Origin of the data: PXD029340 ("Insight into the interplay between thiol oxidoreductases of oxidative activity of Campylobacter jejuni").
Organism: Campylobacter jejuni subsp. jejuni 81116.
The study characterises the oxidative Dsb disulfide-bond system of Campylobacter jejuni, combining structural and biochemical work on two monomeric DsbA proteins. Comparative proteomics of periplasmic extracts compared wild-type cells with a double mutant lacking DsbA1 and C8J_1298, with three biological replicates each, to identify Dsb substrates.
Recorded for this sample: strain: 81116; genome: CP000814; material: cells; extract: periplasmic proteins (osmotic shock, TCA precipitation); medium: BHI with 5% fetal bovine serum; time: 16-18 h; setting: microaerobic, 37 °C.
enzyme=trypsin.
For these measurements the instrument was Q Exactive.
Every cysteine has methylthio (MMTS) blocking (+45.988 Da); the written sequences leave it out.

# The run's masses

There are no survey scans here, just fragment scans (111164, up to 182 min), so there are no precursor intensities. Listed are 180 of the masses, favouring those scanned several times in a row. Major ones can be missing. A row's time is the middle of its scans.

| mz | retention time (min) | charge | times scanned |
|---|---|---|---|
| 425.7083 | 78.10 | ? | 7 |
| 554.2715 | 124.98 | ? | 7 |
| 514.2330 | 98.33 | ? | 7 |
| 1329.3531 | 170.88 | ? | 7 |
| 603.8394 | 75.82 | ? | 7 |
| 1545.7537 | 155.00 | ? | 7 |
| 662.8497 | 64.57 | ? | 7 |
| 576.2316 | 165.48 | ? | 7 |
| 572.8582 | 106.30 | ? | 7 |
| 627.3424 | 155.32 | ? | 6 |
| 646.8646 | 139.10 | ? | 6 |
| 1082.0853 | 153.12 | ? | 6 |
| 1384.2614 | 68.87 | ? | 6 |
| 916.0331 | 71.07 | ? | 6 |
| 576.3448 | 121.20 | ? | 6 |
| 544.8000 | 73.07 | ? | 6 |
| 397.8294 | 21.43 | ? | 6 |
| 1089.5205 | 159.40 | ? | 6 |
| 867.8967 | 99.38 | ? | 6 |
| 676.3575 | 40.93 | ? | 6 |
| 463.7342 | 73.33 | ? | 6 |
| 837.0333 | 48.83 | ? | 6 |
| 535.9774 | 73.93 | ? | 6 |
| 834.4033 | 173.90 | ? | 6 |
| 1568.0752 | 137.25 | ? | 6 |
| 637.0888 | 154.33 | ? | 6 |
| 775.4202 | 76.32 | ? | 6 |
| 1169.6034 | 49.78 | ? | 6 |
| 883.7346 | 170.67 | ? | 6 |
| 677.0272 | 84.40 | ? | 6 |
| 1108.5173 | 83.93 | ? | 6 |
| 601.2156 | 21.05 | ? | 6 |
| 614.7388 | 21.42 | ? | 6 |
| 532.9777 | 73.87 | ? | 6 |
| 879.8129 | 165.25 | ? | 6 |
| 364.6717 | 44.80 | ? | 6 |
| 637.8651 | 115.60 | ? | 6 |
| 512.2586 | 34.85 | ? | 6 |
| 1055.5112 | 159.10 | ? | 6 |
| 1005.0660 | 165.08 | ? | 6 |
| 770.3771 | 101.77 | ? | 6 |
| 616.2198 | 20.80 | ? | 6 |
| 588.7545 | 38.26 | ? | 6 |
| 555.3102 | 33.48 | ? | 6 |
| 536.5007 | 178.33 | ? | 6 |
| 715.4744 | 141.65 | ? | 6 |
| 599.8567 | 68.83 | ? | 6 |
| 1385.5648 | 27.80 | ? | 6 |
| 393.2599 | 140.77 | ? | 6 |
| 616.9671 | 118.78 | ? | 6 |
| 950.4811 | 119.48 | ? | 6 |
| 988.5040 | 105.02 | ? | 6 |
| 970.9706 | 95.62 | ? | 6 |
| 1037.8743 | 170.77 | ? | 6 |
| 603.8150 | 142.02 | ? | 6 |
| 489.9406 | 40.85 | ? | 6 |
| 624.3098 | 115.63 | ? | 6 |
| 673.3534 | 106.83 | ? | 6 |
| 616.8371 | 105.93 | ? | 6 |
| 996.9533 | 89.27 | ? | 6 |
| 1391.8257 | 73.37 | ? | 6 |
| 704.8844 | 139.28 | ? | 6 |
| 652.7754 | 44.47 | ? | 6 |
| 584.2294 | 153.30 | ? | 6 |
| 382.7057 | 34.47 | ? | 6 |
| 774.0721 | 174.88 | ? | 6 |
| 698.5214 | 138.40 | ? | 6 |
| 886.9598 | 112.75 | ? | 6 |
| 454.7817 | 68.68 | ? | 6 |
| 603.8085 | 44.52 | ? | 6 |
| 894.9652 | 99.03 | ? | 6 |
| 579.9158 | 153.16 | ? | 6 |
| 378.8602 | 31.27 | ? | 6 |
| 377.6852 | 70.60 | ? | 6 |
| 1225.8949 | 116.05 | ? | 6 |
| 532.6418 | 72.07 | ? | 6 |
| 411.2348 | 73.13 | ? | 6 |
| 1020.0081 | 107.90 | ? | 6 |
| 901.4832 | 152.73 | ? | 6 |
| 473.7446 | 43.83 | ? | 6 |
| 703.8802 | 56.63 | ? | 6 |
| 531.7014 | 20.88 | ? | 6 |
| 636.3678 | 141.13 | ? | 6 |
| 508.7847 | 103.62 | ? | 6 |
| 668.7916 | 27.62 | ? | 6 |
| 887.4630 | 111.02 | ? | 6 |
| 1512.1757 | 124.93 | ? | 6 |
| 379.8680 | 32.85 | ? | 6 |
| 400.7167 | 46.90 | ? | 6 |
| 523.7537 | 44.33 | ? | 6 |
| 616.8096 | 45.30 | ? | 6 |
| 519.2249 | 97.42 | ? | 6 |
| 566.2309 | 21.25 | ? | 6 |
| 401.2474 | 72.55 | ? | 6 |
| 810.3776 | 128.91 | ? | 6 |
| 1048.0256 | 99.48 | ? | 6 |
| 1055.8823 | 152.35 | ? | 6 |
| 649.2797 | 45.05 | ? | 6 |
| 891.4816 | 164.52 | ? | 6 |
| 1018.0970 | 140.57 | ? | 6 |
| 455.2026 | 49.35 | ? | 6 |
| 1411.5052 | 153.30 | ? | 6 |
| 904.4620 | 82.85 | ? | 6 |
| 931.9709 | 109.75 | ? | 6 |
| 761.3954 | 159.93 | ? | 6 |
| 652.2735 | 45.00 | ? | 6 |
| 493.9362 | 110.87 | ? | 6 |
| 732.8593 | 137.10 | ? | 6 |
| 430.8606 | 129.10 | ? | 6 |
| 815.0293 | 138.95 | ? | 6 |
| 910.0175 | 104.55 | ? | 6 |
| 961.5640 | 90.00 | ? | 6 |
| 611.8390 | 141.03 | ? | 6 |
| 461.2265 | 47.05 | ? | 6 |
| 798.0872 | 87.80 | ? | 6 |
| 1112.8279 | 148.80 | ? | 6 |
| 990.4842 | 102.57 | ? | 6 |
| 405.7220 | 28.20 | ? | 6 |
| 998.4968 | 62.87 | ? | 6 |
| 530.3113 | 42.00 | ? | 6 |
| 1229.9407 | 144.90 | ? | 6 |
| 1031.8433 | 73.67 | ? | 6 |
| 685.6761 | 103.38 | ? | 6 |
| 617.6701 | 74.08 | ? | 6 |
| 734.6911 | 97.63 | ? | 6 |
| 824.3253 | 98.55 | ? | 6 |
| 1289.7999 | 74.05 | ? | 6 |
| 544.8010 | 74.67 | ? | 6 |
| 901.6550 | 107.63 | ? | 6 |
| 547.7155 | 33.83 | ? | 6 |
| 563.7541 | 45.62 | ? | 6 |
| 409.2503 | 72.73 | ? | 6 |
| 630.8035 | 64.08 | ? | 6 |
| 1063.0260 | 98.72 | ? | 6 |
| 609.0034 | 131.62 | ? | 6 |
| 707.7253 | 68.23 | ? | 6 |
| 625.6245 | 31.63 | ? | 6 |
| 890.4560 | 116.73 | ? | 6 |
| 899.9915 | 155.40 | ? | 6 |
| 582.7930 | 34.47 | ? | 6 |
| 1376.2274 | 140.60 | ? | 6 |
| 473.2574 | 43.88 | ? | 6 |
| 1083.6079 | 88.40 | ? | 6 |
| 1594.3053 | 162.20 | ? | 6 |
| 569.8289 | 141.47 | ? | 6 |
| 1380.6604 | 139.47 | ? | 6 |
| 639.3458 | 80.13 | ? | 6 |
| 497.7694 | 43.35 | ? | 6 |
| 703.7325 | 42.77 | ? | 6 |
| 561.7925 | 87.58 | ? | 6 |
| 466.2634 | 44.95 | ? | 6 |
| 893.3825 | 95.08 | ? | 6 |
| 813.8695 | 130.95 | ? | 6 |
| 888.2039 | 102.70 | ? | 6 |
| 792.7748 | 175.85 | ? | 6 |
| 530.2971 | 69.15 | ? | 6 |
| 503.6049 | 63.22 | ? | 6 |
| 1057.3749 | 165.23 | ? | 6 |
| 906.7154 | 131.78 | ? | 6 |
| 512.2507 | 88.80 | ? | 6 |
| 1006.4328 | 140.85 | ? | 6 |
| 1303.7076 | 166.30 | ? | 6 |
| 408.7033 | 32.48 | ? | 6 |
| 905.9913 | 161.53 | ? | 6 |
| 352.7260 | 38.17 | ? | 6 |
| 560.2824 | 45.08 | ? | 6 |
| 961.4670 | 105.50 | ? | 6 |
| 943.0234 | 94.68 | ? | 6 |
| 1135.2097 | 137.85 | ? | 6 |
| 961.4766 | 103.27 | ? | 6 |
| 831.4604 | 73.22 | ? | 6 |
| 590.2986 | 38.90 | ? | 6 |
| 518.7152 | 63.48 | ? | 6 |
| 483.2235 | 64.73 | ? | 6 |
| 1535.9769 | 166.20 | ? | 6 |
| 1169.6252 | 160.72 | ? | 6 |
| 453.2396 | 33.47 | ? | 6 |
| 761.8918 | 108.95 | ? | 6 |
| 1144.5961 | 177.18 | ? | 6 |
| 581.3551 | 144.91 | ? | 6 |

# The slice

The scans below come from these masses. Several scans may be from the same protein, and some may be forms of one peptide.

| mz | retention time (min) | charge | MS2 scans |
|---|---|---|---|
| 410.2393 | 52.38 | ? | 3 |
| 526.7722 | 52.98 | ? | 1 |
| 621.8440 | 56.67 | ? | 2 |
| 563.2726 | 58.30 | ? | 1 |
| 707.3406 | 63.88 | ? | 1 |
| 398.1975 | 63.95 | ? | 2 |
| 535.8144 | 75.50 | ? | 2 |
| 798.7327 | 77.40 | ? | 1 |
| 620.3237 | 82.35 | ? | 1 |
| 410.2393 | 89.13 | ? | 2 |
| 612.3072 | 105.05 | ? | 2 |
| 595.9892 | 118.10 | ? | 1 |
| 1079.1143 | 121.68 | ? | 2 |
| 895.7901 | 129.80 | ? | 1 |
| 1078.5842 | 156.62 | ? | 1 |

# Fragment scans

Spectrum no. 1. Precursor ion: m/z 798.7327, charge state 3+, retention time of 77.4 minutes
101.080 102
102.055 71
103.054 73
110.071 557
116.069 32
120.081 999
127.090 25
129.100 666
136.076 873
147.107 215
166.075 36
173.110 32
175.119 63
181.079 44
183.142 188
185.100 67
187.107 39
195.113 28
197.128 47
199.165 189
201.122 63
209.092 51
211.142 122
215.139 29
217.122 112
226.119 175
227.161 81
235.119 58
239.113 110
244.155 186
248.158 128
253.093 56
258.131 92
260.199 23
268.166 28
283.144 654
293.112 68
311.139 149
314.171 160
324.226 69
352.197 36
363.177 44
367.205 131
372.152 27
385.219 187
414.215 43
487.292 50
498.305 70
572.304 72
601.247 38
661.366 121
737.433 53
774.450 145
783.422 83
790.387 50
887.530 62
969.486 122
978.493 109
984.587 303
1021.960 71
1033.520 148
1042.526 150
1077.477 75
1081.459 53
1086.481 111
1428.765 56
Peak identities: y2 (248.158); y3 (385.219); y4 (498.305); y5 (661.366); y6 (774.450); y7 (887.530); y8 (984.587); y12 (1428.765); y13++ (783.422); y17++ (1042.526); b2 (311.139); y2-NH3++ (116.069); y3-H2O (367.205); y16-NH3++ (969.486); y17-H2O++ (1033.520); a2 (283.144); internal PL (211.142); internal HT (239.113); internal HD (253.093); internal YE (293.112); internal PLL (324.226); internal LHT (352.197); internal EQN (372.152); internal YLH (414.215); internal PLLY (487.292); internal PLLYLH (737.433); imm(E) (102.055); imm(H) (110.071); imm(F) (120.081); imm(Y) (136.076)
First choice: FYEQNFHDSNKPLLYLHTK
Match probability: 99%
From: Chaperone protein HtpG (htpG, A8FKU4)

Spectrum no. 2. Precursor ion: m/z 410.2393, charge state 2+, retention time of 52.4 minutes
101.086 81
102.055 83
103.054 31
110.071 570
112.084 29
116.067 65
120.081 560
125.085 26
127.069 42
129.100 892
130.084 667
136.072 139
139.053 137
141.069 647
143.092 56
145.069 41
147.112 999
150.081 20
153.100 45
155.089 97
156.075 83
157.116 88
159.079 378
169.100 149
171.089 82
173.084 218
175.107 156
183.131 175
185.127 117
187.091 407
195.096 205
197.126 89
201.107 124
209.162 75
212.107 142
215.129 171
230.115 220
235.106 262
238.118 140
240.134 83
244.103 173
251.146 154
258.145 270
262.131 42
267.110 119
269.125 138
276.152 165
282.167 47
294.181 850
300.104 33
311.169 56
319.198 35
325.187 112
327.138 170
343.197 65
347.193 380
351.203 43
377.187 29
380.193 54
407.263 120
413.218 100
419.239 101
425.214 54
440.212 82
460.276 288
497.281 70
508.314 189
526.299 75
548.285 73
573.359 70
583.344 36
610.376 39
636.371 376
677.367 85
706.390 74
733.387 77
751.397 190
Peak identities: y1 (147.112); y2 (294.181); y3 (407.263); y6 (706.390); b4 (413.218); b5 (526.299); y1-NH3 (130.084); imm(F) (120.081)
First choice: IQGNLFK
Match probability: 80%
From: site-specific DNA-methyltransferase (adenine-specific) (F1P42_08525, A0A5Z1FCS8), if the peptide is right

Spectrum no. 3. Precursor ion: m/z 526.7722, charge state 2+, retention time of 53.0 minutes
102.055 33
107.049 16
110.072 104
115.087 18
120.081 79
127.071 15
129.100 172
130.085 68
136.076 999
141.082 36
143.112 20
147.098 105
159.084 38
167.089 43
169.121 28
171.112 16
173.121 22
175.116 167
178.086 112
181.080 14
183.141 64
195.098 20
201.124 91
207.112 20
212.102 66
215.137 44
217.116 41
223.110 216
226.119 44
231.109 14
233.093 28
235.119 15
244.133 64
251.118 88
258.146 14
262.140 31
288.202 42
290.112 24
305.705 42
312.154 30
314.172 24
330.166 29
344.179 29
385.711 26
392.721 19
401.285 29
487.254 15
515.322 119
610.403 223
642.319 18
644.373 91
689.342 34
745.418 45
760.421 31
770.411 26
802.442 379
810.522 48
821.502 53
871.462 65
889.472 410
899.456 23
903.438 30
Peak identities: y1 (175.116); y2 (288.202); y3 (401.285); y4 (515.322); y5 (644.373); y6 (745.418); y7 (802.442); y8 (889.472); y5-NH3++ (314.172); y7-H2O++ (392.721); y8-H2O (871.462); b2-H2O (233.093); b3-H2O (290.112); a2 (223.110); imm(E) (102.055); imm(Y) (136.076)
First choice: YSGTENLIR
Match probability: 99%
From: Phosphoglucosamine mutase (glmM, A8FKE8)

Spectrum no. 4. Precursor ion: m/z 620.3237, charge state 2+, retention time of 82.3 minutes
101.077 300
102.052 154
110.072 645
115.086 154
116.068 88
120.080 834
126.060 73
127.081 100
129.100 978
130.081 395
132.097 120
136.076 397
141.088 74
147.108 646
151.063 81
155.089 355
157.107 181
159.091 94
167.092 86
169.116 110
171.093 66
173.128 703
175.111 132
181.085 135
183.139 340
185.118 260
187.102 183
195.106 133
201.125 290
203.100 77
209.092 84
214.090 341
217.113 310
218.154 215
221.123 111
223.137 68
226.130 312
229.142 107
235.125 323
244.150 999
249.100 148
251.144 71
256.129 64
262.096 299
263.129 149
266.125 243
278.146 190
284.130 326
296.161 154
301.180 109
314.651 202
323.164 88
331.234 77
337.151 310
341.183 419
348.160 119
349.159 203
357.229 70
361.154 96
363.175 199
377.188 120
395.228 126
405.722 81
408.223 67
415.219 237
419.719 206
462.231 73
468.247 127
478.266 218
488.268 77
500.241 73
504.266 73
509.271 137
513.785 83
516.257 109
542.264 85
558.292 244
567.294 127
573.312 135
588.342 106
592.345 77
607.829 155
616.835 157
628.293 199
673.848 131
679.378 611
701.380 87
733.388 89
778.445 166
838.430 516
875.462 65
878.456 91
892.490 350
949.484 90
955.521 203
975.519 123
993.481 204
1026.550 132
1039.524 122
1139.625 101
Peak identities: y3 (331.234); y5 (592.345); y6 (679.378); y7 (778.445); y8 (892.490); y9 (1039.524); b2 (201.125); b3 (348.160); y8-NH3 (875.462); a2 (173.128); imm(F) (120.080)
First choice: SLM(ox)NVSFNIAK
Match probability: 99%
From: Phosphoserine aminotransferase (serC, A8FKB5)

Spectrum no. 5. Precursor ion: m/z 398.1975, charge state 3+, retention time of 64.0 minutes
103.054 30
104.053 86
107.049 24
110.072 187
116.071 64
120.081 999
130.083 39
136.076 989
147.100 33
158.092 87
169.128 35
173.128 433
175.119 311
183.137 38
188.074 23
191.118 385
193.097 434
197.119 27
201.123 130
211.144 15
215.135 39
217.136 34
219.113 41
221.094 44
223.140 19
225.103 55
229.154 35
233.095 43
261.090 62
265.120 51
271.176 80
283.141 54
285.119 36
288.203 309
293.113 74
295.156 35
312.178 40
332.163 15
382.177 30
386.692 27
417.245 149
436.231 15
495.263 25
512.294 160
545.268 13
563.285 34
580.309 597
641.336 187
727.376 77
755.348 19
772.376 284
Peak identities: y1 (175.119); y2 (312.178); y4 (512.294); y5 (641.336); y6 (772.376); y6++ (386.692); b2 (221.094); y1-NH3 (158.092); y4-NH3 (495.263); y6-NH3 (755.348); a2 (193.097); internal SI-CO (173.128); internal SI (201.123); internal ME-CO (233.095); internal ME (261.090); internal SIM (332.163); imm(M) (104.053); imm(H) (110.072); imm(Y) (136.076)
First choice: GYSIMEISHR
Match probability: 99%
From: Phosphoserine aminotransferase (serC, A8FKB5)

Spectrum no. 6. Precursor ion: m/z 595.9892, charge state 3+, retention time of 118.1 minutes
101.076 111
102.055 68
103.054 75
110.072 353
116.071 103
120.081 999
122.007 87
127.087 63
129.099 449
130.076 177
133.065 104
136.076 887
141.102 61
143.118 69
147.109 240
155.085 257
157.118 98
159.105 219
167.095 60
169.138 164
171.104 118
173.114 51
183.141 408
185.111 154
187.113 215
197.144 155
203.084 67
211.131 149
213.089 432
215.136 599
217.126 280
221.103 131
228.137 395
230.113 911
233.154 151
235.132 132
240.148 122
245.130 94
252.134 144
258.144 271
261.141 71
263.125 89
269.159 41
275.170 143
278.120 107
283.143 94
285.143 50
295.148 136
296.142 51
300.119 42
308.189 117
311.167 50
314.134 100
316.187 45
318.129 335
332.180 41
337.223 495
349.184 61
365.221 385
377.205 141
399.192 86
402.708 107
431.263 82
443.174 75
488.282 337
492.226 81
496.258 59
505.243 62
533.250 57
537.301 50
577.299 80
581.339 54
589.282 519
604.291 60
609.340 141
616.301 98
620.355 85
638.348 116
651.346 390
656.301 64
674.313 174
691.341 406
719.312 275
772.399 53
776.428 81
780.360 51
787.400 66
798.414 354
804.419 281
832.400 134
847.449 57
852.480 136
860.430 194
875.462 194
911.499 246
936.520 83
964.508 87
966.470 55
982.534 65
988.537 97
Peak identities: y2 (275.170); y4 (431.263); y5 (488.282); y6 (651.346); y7 (798.414); y8 (911.499); y9 (982.534); b5 (577.299); b6 (691.341); b7 (804.419); b8 (875.462); b9 (988.537); y2-NH3 (258.144); b6-NH3 (674.313); b7-NH3 (787.400); a7 (776.428); imm(F) (120.081); imm(Y) (136.076)
First choice: KVDFSNIALFYGGVQK
Match probability: 99%
From: Phosphoserine aminotransferase (serC, A8FKB5)

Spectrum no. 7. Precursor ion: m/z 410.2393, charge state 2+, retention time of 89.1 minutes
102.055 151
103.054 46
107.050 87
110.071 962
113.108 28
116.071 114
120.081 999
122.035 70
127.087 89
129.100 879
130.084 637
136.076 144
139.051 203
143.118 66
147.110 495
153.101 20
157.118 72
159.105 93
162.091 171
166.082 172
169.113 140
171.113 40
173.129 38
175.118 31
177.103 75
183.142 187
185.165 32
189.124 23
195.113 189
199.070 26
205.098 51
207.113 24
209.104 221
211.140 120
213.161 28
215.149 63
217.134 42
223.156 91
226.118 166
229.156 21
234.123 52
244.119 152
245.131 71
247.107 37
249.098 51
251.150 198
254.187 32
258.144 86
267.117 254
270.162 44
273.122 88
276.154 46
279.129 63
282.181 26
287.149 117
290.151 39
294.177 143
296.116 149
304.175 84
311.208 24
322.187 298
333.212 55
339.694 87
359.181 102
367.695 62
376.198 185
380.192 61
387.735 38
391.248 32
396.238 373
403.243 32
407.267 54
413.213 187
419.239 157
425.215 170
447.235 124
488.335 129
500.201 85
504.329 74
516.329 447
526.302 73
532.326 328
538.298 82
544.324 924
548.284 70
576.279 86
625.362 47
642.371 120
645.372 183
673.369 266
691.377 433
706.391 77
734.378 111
Peak identities: y1 (147.110); y2 (294.177); y3 (407.267); y6 (706.391); b4 (413.213); b5 (526.302); b6 (673.369); y1-NH3 (130.084); a6 (645.372); imm(F) (120.081)
First choice: IQGNLFK
Match probability: 75%
From: site-specific DNA-methyltransferase (adenine-specific) (F1P42_08525, A0A5Z1FCS8), if the peptide is right

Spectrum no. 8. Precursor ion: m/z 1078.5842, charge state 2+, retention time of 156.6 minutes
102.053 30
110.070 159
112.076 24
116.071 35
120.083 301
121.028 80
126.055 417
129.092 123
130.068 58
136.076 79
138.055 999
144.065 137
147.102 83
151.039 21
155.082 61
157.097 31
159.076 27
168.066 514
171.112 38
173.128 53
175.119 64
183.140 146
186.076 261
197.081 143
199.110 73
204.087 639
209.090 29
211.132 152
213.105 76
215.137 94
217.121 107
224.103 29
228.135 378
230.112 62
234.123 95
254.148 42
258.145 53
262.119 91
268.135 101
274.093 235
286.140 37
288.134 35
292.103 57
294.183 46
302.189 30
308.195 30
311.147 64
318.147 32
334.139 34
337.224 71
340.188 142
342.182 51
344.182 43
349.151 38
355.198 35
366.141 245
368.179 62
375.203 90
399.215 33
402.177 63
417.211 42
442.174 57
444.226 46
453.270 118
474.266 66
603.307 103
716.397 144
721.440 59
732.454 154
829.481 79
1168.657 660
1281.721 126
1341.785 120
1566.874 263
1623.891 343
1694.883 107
Peak identities: y4 (474.266); y5 (603.307); y6 (716.397); y7 (829.481); y10 (1168.657); y14 (1566.874); y15 (1623.891); b2 (228.135); b3 (375.203); y2-NH3 (258.145); b4-H2O (444.226); internal PST (286.140); internal PLE (340.188); internal NFS (349.151); internal LPLE (453.270); imm(E) (102.053); imm(F) (120.083)
First choice: INFSAGPSTLPLEILEQAQK
Match probability: 99%
From: Phosphoserine aminotransferase (serC, A8FKB5)

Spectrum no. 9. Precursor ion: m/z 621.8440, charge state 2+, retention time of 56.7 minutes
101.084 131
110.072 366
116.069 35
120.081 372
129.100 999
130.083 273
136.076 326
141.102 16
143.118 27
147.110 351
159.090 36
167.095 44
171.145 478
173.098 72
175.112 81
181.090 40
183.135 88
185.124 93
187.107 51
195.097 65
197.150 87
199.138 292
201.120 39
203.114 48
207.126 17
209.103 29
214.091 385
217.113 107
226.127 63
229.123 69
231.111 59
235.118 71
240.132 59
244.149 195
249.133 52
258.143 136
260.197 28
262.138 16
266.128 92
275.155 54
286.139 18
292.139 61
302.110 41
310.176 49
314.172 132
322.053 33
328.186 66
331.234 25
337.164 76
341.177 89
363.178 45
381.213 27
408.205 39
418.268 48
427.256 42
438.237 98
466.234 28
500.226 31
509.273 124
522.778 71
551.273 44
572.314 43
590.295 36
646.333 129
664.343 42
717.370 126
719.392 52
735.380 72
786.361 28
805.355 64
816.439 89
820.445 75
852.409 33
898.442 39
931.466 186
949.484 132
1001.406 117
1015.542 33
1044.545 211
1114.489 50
Peak identities: y1 (147.110); y2 (310.176); y3 (381.213); y5 (509.273); y6 (646.333); y7 (717.370); y8 (816.439); y9 (931.466); y9++ (466.234); y10 (1044.545); y10++ (522.778); y11++ (572.314); b4 (427.256); internal AHG (266.128); internal DVA (286.139); internal VLD (328.186); internal AHGA (337.164); imm(H) (110.072); imm(Y) (136.076)
First choice: VVLDVAHGAAYK
Match probability: 99%
From: Phosphoglucosamine mutase (glmM, A8FKE8)

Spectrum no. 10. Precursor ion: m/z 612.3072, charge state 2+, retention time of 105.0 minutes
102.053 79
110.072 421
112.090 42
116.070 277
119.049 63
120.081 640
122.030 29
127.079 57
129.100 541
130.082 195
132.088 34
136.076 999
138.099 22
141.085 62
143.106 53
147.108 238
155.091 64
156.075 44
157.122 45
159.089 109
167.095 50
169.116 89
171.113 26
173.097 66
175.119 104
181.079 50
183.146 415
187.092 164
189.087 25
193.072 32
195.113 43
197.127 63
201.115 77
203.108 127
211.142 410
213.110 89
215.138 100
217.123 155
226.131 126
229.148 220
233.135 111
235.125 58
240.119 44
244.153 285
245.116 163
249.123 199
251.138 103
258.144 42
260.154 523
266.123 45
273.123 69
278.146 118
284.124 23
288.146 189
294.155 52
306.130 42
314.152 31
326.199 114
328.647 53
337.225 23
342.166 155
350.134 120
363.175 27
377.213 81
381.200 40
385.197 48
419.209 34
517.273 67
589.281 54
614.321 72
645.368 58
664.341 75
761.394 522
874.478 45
Peak identities: y1 (175.119); y5 (517.273); y6 (664.341); y7 (761.394); y7++ (381.200); y8 (874.478); b3 (350.134); imm(F) (120.081); imm(Y) (136.076)
First choice: DAYLPFGVGER
Match probability: 55%
From: Cytochrome P450 (F2N15_05185, A0A6C7UKD8), if the peptide is right

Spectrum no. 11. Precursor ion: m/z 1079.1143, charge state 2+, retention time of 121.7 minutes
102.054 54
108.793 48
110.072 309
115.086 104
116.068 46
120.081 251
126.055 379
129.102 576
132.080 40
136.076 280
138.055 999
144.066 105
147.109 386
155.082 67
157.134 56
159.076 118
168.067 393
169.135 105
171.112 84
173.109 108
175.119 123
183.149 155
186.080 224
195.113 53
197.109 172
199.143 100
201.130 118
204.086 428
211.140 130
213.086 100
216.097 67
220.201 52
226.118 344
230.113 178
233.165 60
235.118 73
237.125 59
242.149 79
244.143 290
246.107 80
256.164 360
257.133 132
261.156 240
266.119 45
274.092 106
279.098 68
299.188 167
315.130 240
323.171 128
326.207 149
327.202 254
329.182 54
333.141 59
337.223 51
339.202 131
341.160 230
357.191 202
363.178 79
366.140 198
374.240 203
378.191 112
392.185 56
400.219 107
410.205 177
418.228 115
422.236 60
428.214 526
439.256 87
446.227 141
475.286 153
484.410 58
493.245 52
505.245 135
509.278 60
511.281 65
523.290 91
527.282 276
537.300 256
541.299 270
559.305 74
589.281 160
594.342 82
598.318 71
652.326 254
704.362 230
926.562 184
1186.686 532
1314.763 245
Peak identities: y3 (374.240); y4 (475.286); y8 (926.562); y10 (1186.686); y11 (1314.763); b2 (159.076); b3 (246.107); b4 (333.141); b5 (446.227); b6 (559.305); y1-H2O (129.102); b4-H2O (315.130); b5-H2O (428.214); b6-H2O (541.299); b7-H2O (598.318); a5 (418.228); internal LTN (329.182); internal PQL (339.202); imm(Y) (136.076)
First choice: SASSILGQVKPYPQLLTNLK
Match probability: 99%
From: Phosphoglucosamine mutase (glmM, A8FKE8)

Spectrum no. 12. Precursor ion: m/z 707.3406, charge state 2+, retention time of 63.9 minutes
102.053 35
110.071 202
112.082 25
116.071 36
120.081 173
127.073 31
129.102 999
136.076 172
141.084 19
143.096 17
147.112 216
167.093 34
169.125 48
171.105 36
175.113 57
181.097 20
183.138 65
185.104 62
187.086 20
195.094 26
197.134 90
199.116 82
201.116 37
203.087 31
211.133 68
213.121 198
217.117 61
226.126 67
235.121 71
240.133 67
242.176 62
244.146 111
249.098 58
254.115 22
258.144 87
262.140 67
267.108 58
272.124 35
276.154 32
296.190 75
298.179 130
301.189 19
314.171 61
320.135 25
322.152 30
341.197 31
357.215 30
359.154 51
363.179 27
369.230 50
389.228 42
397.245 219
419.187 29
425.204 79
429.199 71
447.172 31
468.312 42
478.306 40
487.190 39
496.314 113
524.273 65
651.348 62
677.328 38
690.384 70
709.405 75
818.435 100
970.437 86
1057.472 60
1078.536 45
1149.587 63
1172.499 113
Peak identities: y1 (147.112); y2 (262.140); y3 (425.204); y4 (524.273); y8 (970.437); y9 (1057.472); y10 (1172.499); b3 (357.215); y1-H2O (129.102); imm(Y) (136.076)
First choice: LKDSPSCIVYDK
Match probability: 99%
From: Chaperone protein HtpG (htpG, A8FKU4)

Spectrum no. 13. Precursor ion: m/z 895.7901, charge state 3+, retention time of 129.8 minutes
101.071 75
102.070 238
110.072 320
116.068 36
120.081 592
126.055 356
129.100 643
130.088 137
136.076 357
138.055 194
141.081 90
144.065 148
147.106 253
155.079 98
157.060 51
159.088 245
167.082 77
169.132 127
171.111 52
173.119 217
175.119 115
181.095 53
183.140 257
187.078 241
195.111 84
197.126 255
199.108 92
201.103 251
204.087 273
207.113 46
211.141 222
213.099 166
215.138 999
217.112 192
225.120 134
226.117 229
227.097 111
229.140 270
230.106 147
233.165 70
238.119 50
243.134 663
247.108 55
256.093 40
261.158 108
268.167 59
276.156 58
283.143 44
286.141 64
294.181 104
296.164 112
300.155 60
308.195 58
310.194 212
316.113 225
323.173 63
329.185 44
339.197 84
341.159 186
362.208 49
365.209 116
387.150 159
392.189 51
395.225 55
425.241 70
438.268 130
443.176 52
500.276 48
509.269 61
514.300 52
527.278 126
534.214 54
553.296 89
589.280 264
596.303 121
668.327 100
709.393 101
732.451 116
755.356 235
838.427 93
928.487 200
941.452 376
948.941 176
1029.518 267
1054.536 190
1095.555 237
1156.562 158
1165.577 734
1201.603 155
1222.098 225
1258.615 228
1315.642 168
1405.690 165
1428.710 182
Peak identities: y3 (438.268); y4 (553.296); y5 (668.327); y6 (755.356); y8 (941.452); y9 (1054.536); y10 (1201.603); y11 (1315.642); y16++ (928.487); y18++ (1029.518); y21++ (1165.577); b2 (243.134); y1-H2O (129.100); y1-NH3 (130.088); y21-H2O++ (1156.562); b2-H2O (225.120); b4-H2O (425.241); a2 (215.138); internal DAL (300.155); imm(F) (120.081); imm(Y) (136.076)
First choice: ELISNASDALDKLNFLSVSDDKYK
Match probability: 99%
From: Chaperone protein HtpG (htpG, A8FKU4)

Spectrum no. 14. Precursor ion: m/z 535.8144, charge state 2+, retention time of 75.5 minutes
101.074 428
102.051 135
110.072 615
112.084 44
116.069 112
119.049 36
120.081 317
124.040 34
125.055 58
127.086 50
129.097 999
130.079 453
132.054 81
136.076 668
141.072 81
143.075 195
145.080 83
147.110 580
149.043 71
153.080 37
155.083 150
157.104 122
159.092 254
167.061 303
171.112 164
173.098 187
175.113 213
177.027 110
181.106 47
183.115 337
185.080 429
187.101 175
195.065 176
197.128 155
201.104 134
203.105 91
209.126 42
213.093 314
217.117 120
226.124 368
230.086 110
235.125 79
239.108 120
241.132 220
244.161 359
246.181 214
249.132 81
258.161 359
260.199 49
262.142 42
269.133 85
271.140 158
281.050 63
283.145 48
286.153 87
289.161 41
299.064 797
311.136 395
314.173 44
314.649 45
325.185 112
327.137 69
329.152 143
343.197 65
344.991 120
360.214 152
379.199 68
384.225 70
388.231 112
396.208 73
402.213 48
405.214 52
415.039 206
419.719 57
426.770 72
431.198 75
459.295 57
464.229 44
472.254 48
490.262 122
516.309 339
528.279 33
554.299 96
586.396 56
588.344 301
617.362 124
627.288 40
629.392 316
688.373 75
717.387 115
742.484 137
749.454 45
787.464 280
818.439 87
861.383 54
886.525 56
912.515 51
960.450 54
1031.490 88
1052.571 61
Peak identities: y1 (147.110); y2 (246.181); y4 (459.295); y5 (516.309); y6 (629.392); y7 (742.484); y3-NH3 (343.197); b3-H2O (311.136)
First choice: EAQILGVNVK
Match probability: 85%
From: Phosphoserine aminotransferase (serC, A8FKB5)

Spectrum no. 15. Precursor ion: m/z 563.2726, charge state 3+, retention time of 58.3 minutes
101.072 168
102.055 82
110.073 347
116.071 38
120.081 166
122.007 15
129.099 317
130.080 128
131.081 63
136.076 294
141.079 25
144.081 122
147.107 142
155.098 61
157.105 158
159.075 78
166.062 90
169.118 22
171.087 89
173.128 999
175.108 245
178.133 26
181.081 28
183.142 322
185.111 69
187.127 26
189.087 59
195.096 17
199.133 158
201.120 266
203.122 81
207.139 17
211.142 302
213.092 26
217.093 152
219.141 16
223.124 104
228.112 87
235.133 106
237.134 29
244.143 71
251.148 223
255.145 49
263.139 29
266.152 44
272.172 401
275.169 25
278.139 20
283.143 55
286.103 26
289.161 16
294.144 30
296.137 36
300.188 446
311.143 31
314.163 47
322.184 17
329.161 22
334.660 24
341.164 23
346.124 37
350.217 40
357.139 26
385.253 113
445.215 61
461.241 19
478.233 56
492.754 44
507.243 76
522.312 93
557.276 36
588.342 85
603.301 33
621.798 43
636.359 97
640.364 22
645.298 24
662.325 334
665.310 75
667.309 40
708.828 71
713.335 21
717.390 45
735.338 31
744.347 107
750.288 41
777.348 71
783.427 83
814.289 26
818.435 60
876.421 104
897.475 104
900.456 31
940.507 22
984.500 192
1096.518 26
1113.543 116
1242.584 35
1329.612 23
Peak identities: y2 (272.172); y3 (385.253); y4 (522.312); y5 (636.359); y6 (783.427); y7 (897.475); y8 (984.500); y8++ (492.754); y9 (1113.543); y9++ (557.276); y10 (1242.584); y10++ (621.798); y11 (1329.612); y11++ (665.310); y13++ (744.347); b2 (201.120); b13++ (708.828); y2-NH3 (255.145); y9-NH3 (1096.518); y13-H2O++ (735.338); a2 (173.128); internal SEE (346.124); imm(E) (102.055); imm(H) (110.073); imm(F) (120.081)
First choice: TVASSEESNFNHIPR
Match probability: 99%
From: Phosphoserine aminotransferase (serC, A8FKB5)
Probably mixed in: LHVDPENFR, 2+, precursor 563.78. Ions: b2 (251.148); y2 (322.184); b3 (350.217); y5 (662.325); y6 (777.348); y7 (876.421)

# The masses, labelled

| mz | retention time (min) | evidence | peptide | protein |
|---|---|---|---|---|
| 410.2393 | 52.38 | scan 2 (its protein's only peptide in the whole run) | IQGNLFK (uncertain) | site-specific DNA-methyltransferase (adenine-specific) (A0A5Z1FCS8), if the peptide is right (rests on one peptide) |
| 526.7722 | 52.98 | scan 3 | YSGTENLIR | glmM |
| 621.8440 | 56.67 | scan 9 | VVLDVAHGAAYK | glmM |
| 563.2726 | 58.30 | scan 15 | TVASSEESNFNHIPR | serC |
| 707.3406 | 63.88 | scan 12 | LKDSPSCIVYDK | htpG |
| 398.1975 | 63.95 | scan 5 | GYSIMEISHR | serC |
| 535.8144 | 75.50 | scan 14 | EAQILGVNVK | serC |
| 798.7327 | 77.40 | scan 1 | FYEQNFHDSNKPLLYLHTK | htpG |
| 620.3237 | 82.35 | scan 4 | SLM(ox)NVSFNIAK | serC |
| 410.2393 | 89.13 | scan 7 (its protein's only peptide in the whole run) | IQGNLFK (uncertain) | site-specific DNA-methyltransferase (adenine-specific) (A0A5Z1FCS8), if the peptide is right (rests on one peptide) |
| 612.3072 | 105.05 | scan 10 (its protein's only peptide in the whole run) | DAYLPFGVGER (uncertain) | Cytochrome P450 (A0A6C7UKD8), if the peptide is right (rests on one peptide) |
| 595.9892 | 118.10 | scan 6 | KVDFSNIALFYGGVQK | serC |
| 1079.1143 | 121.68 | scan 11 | SASSILGQVKPYPQLLTNLK | glmM |
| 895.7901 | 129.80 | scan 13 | ELISNASDALDKLNFLSVSDDKYK | htpG |
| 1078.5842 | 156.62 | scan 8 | INFSAGPSTLPLEILEQAQK | serC |

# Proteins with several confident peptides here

- Scans 1, 12 and 13: 3 peptides of Chaperone protein HtpG (htpG, A8FKU4). These scans cover residues 28-51, 245-263 and 516-527 of its 608 residues.
- Scans 3, 9 and 11: 3 peptides of Phosphoglucosamine mutase (glmM, A8FKE8). These scans cover residues 178-189, 359-378 and 409-417 of its 445 residues.
- Scans 4, 5, 6, 8, 14 and 15: 6 peptides of Phosphoserine aminotransferase (serC, A8FKB5). These scans cover residues 4-23, 32-41, 107-131, 176-191 and 291-301 of its 358 residues.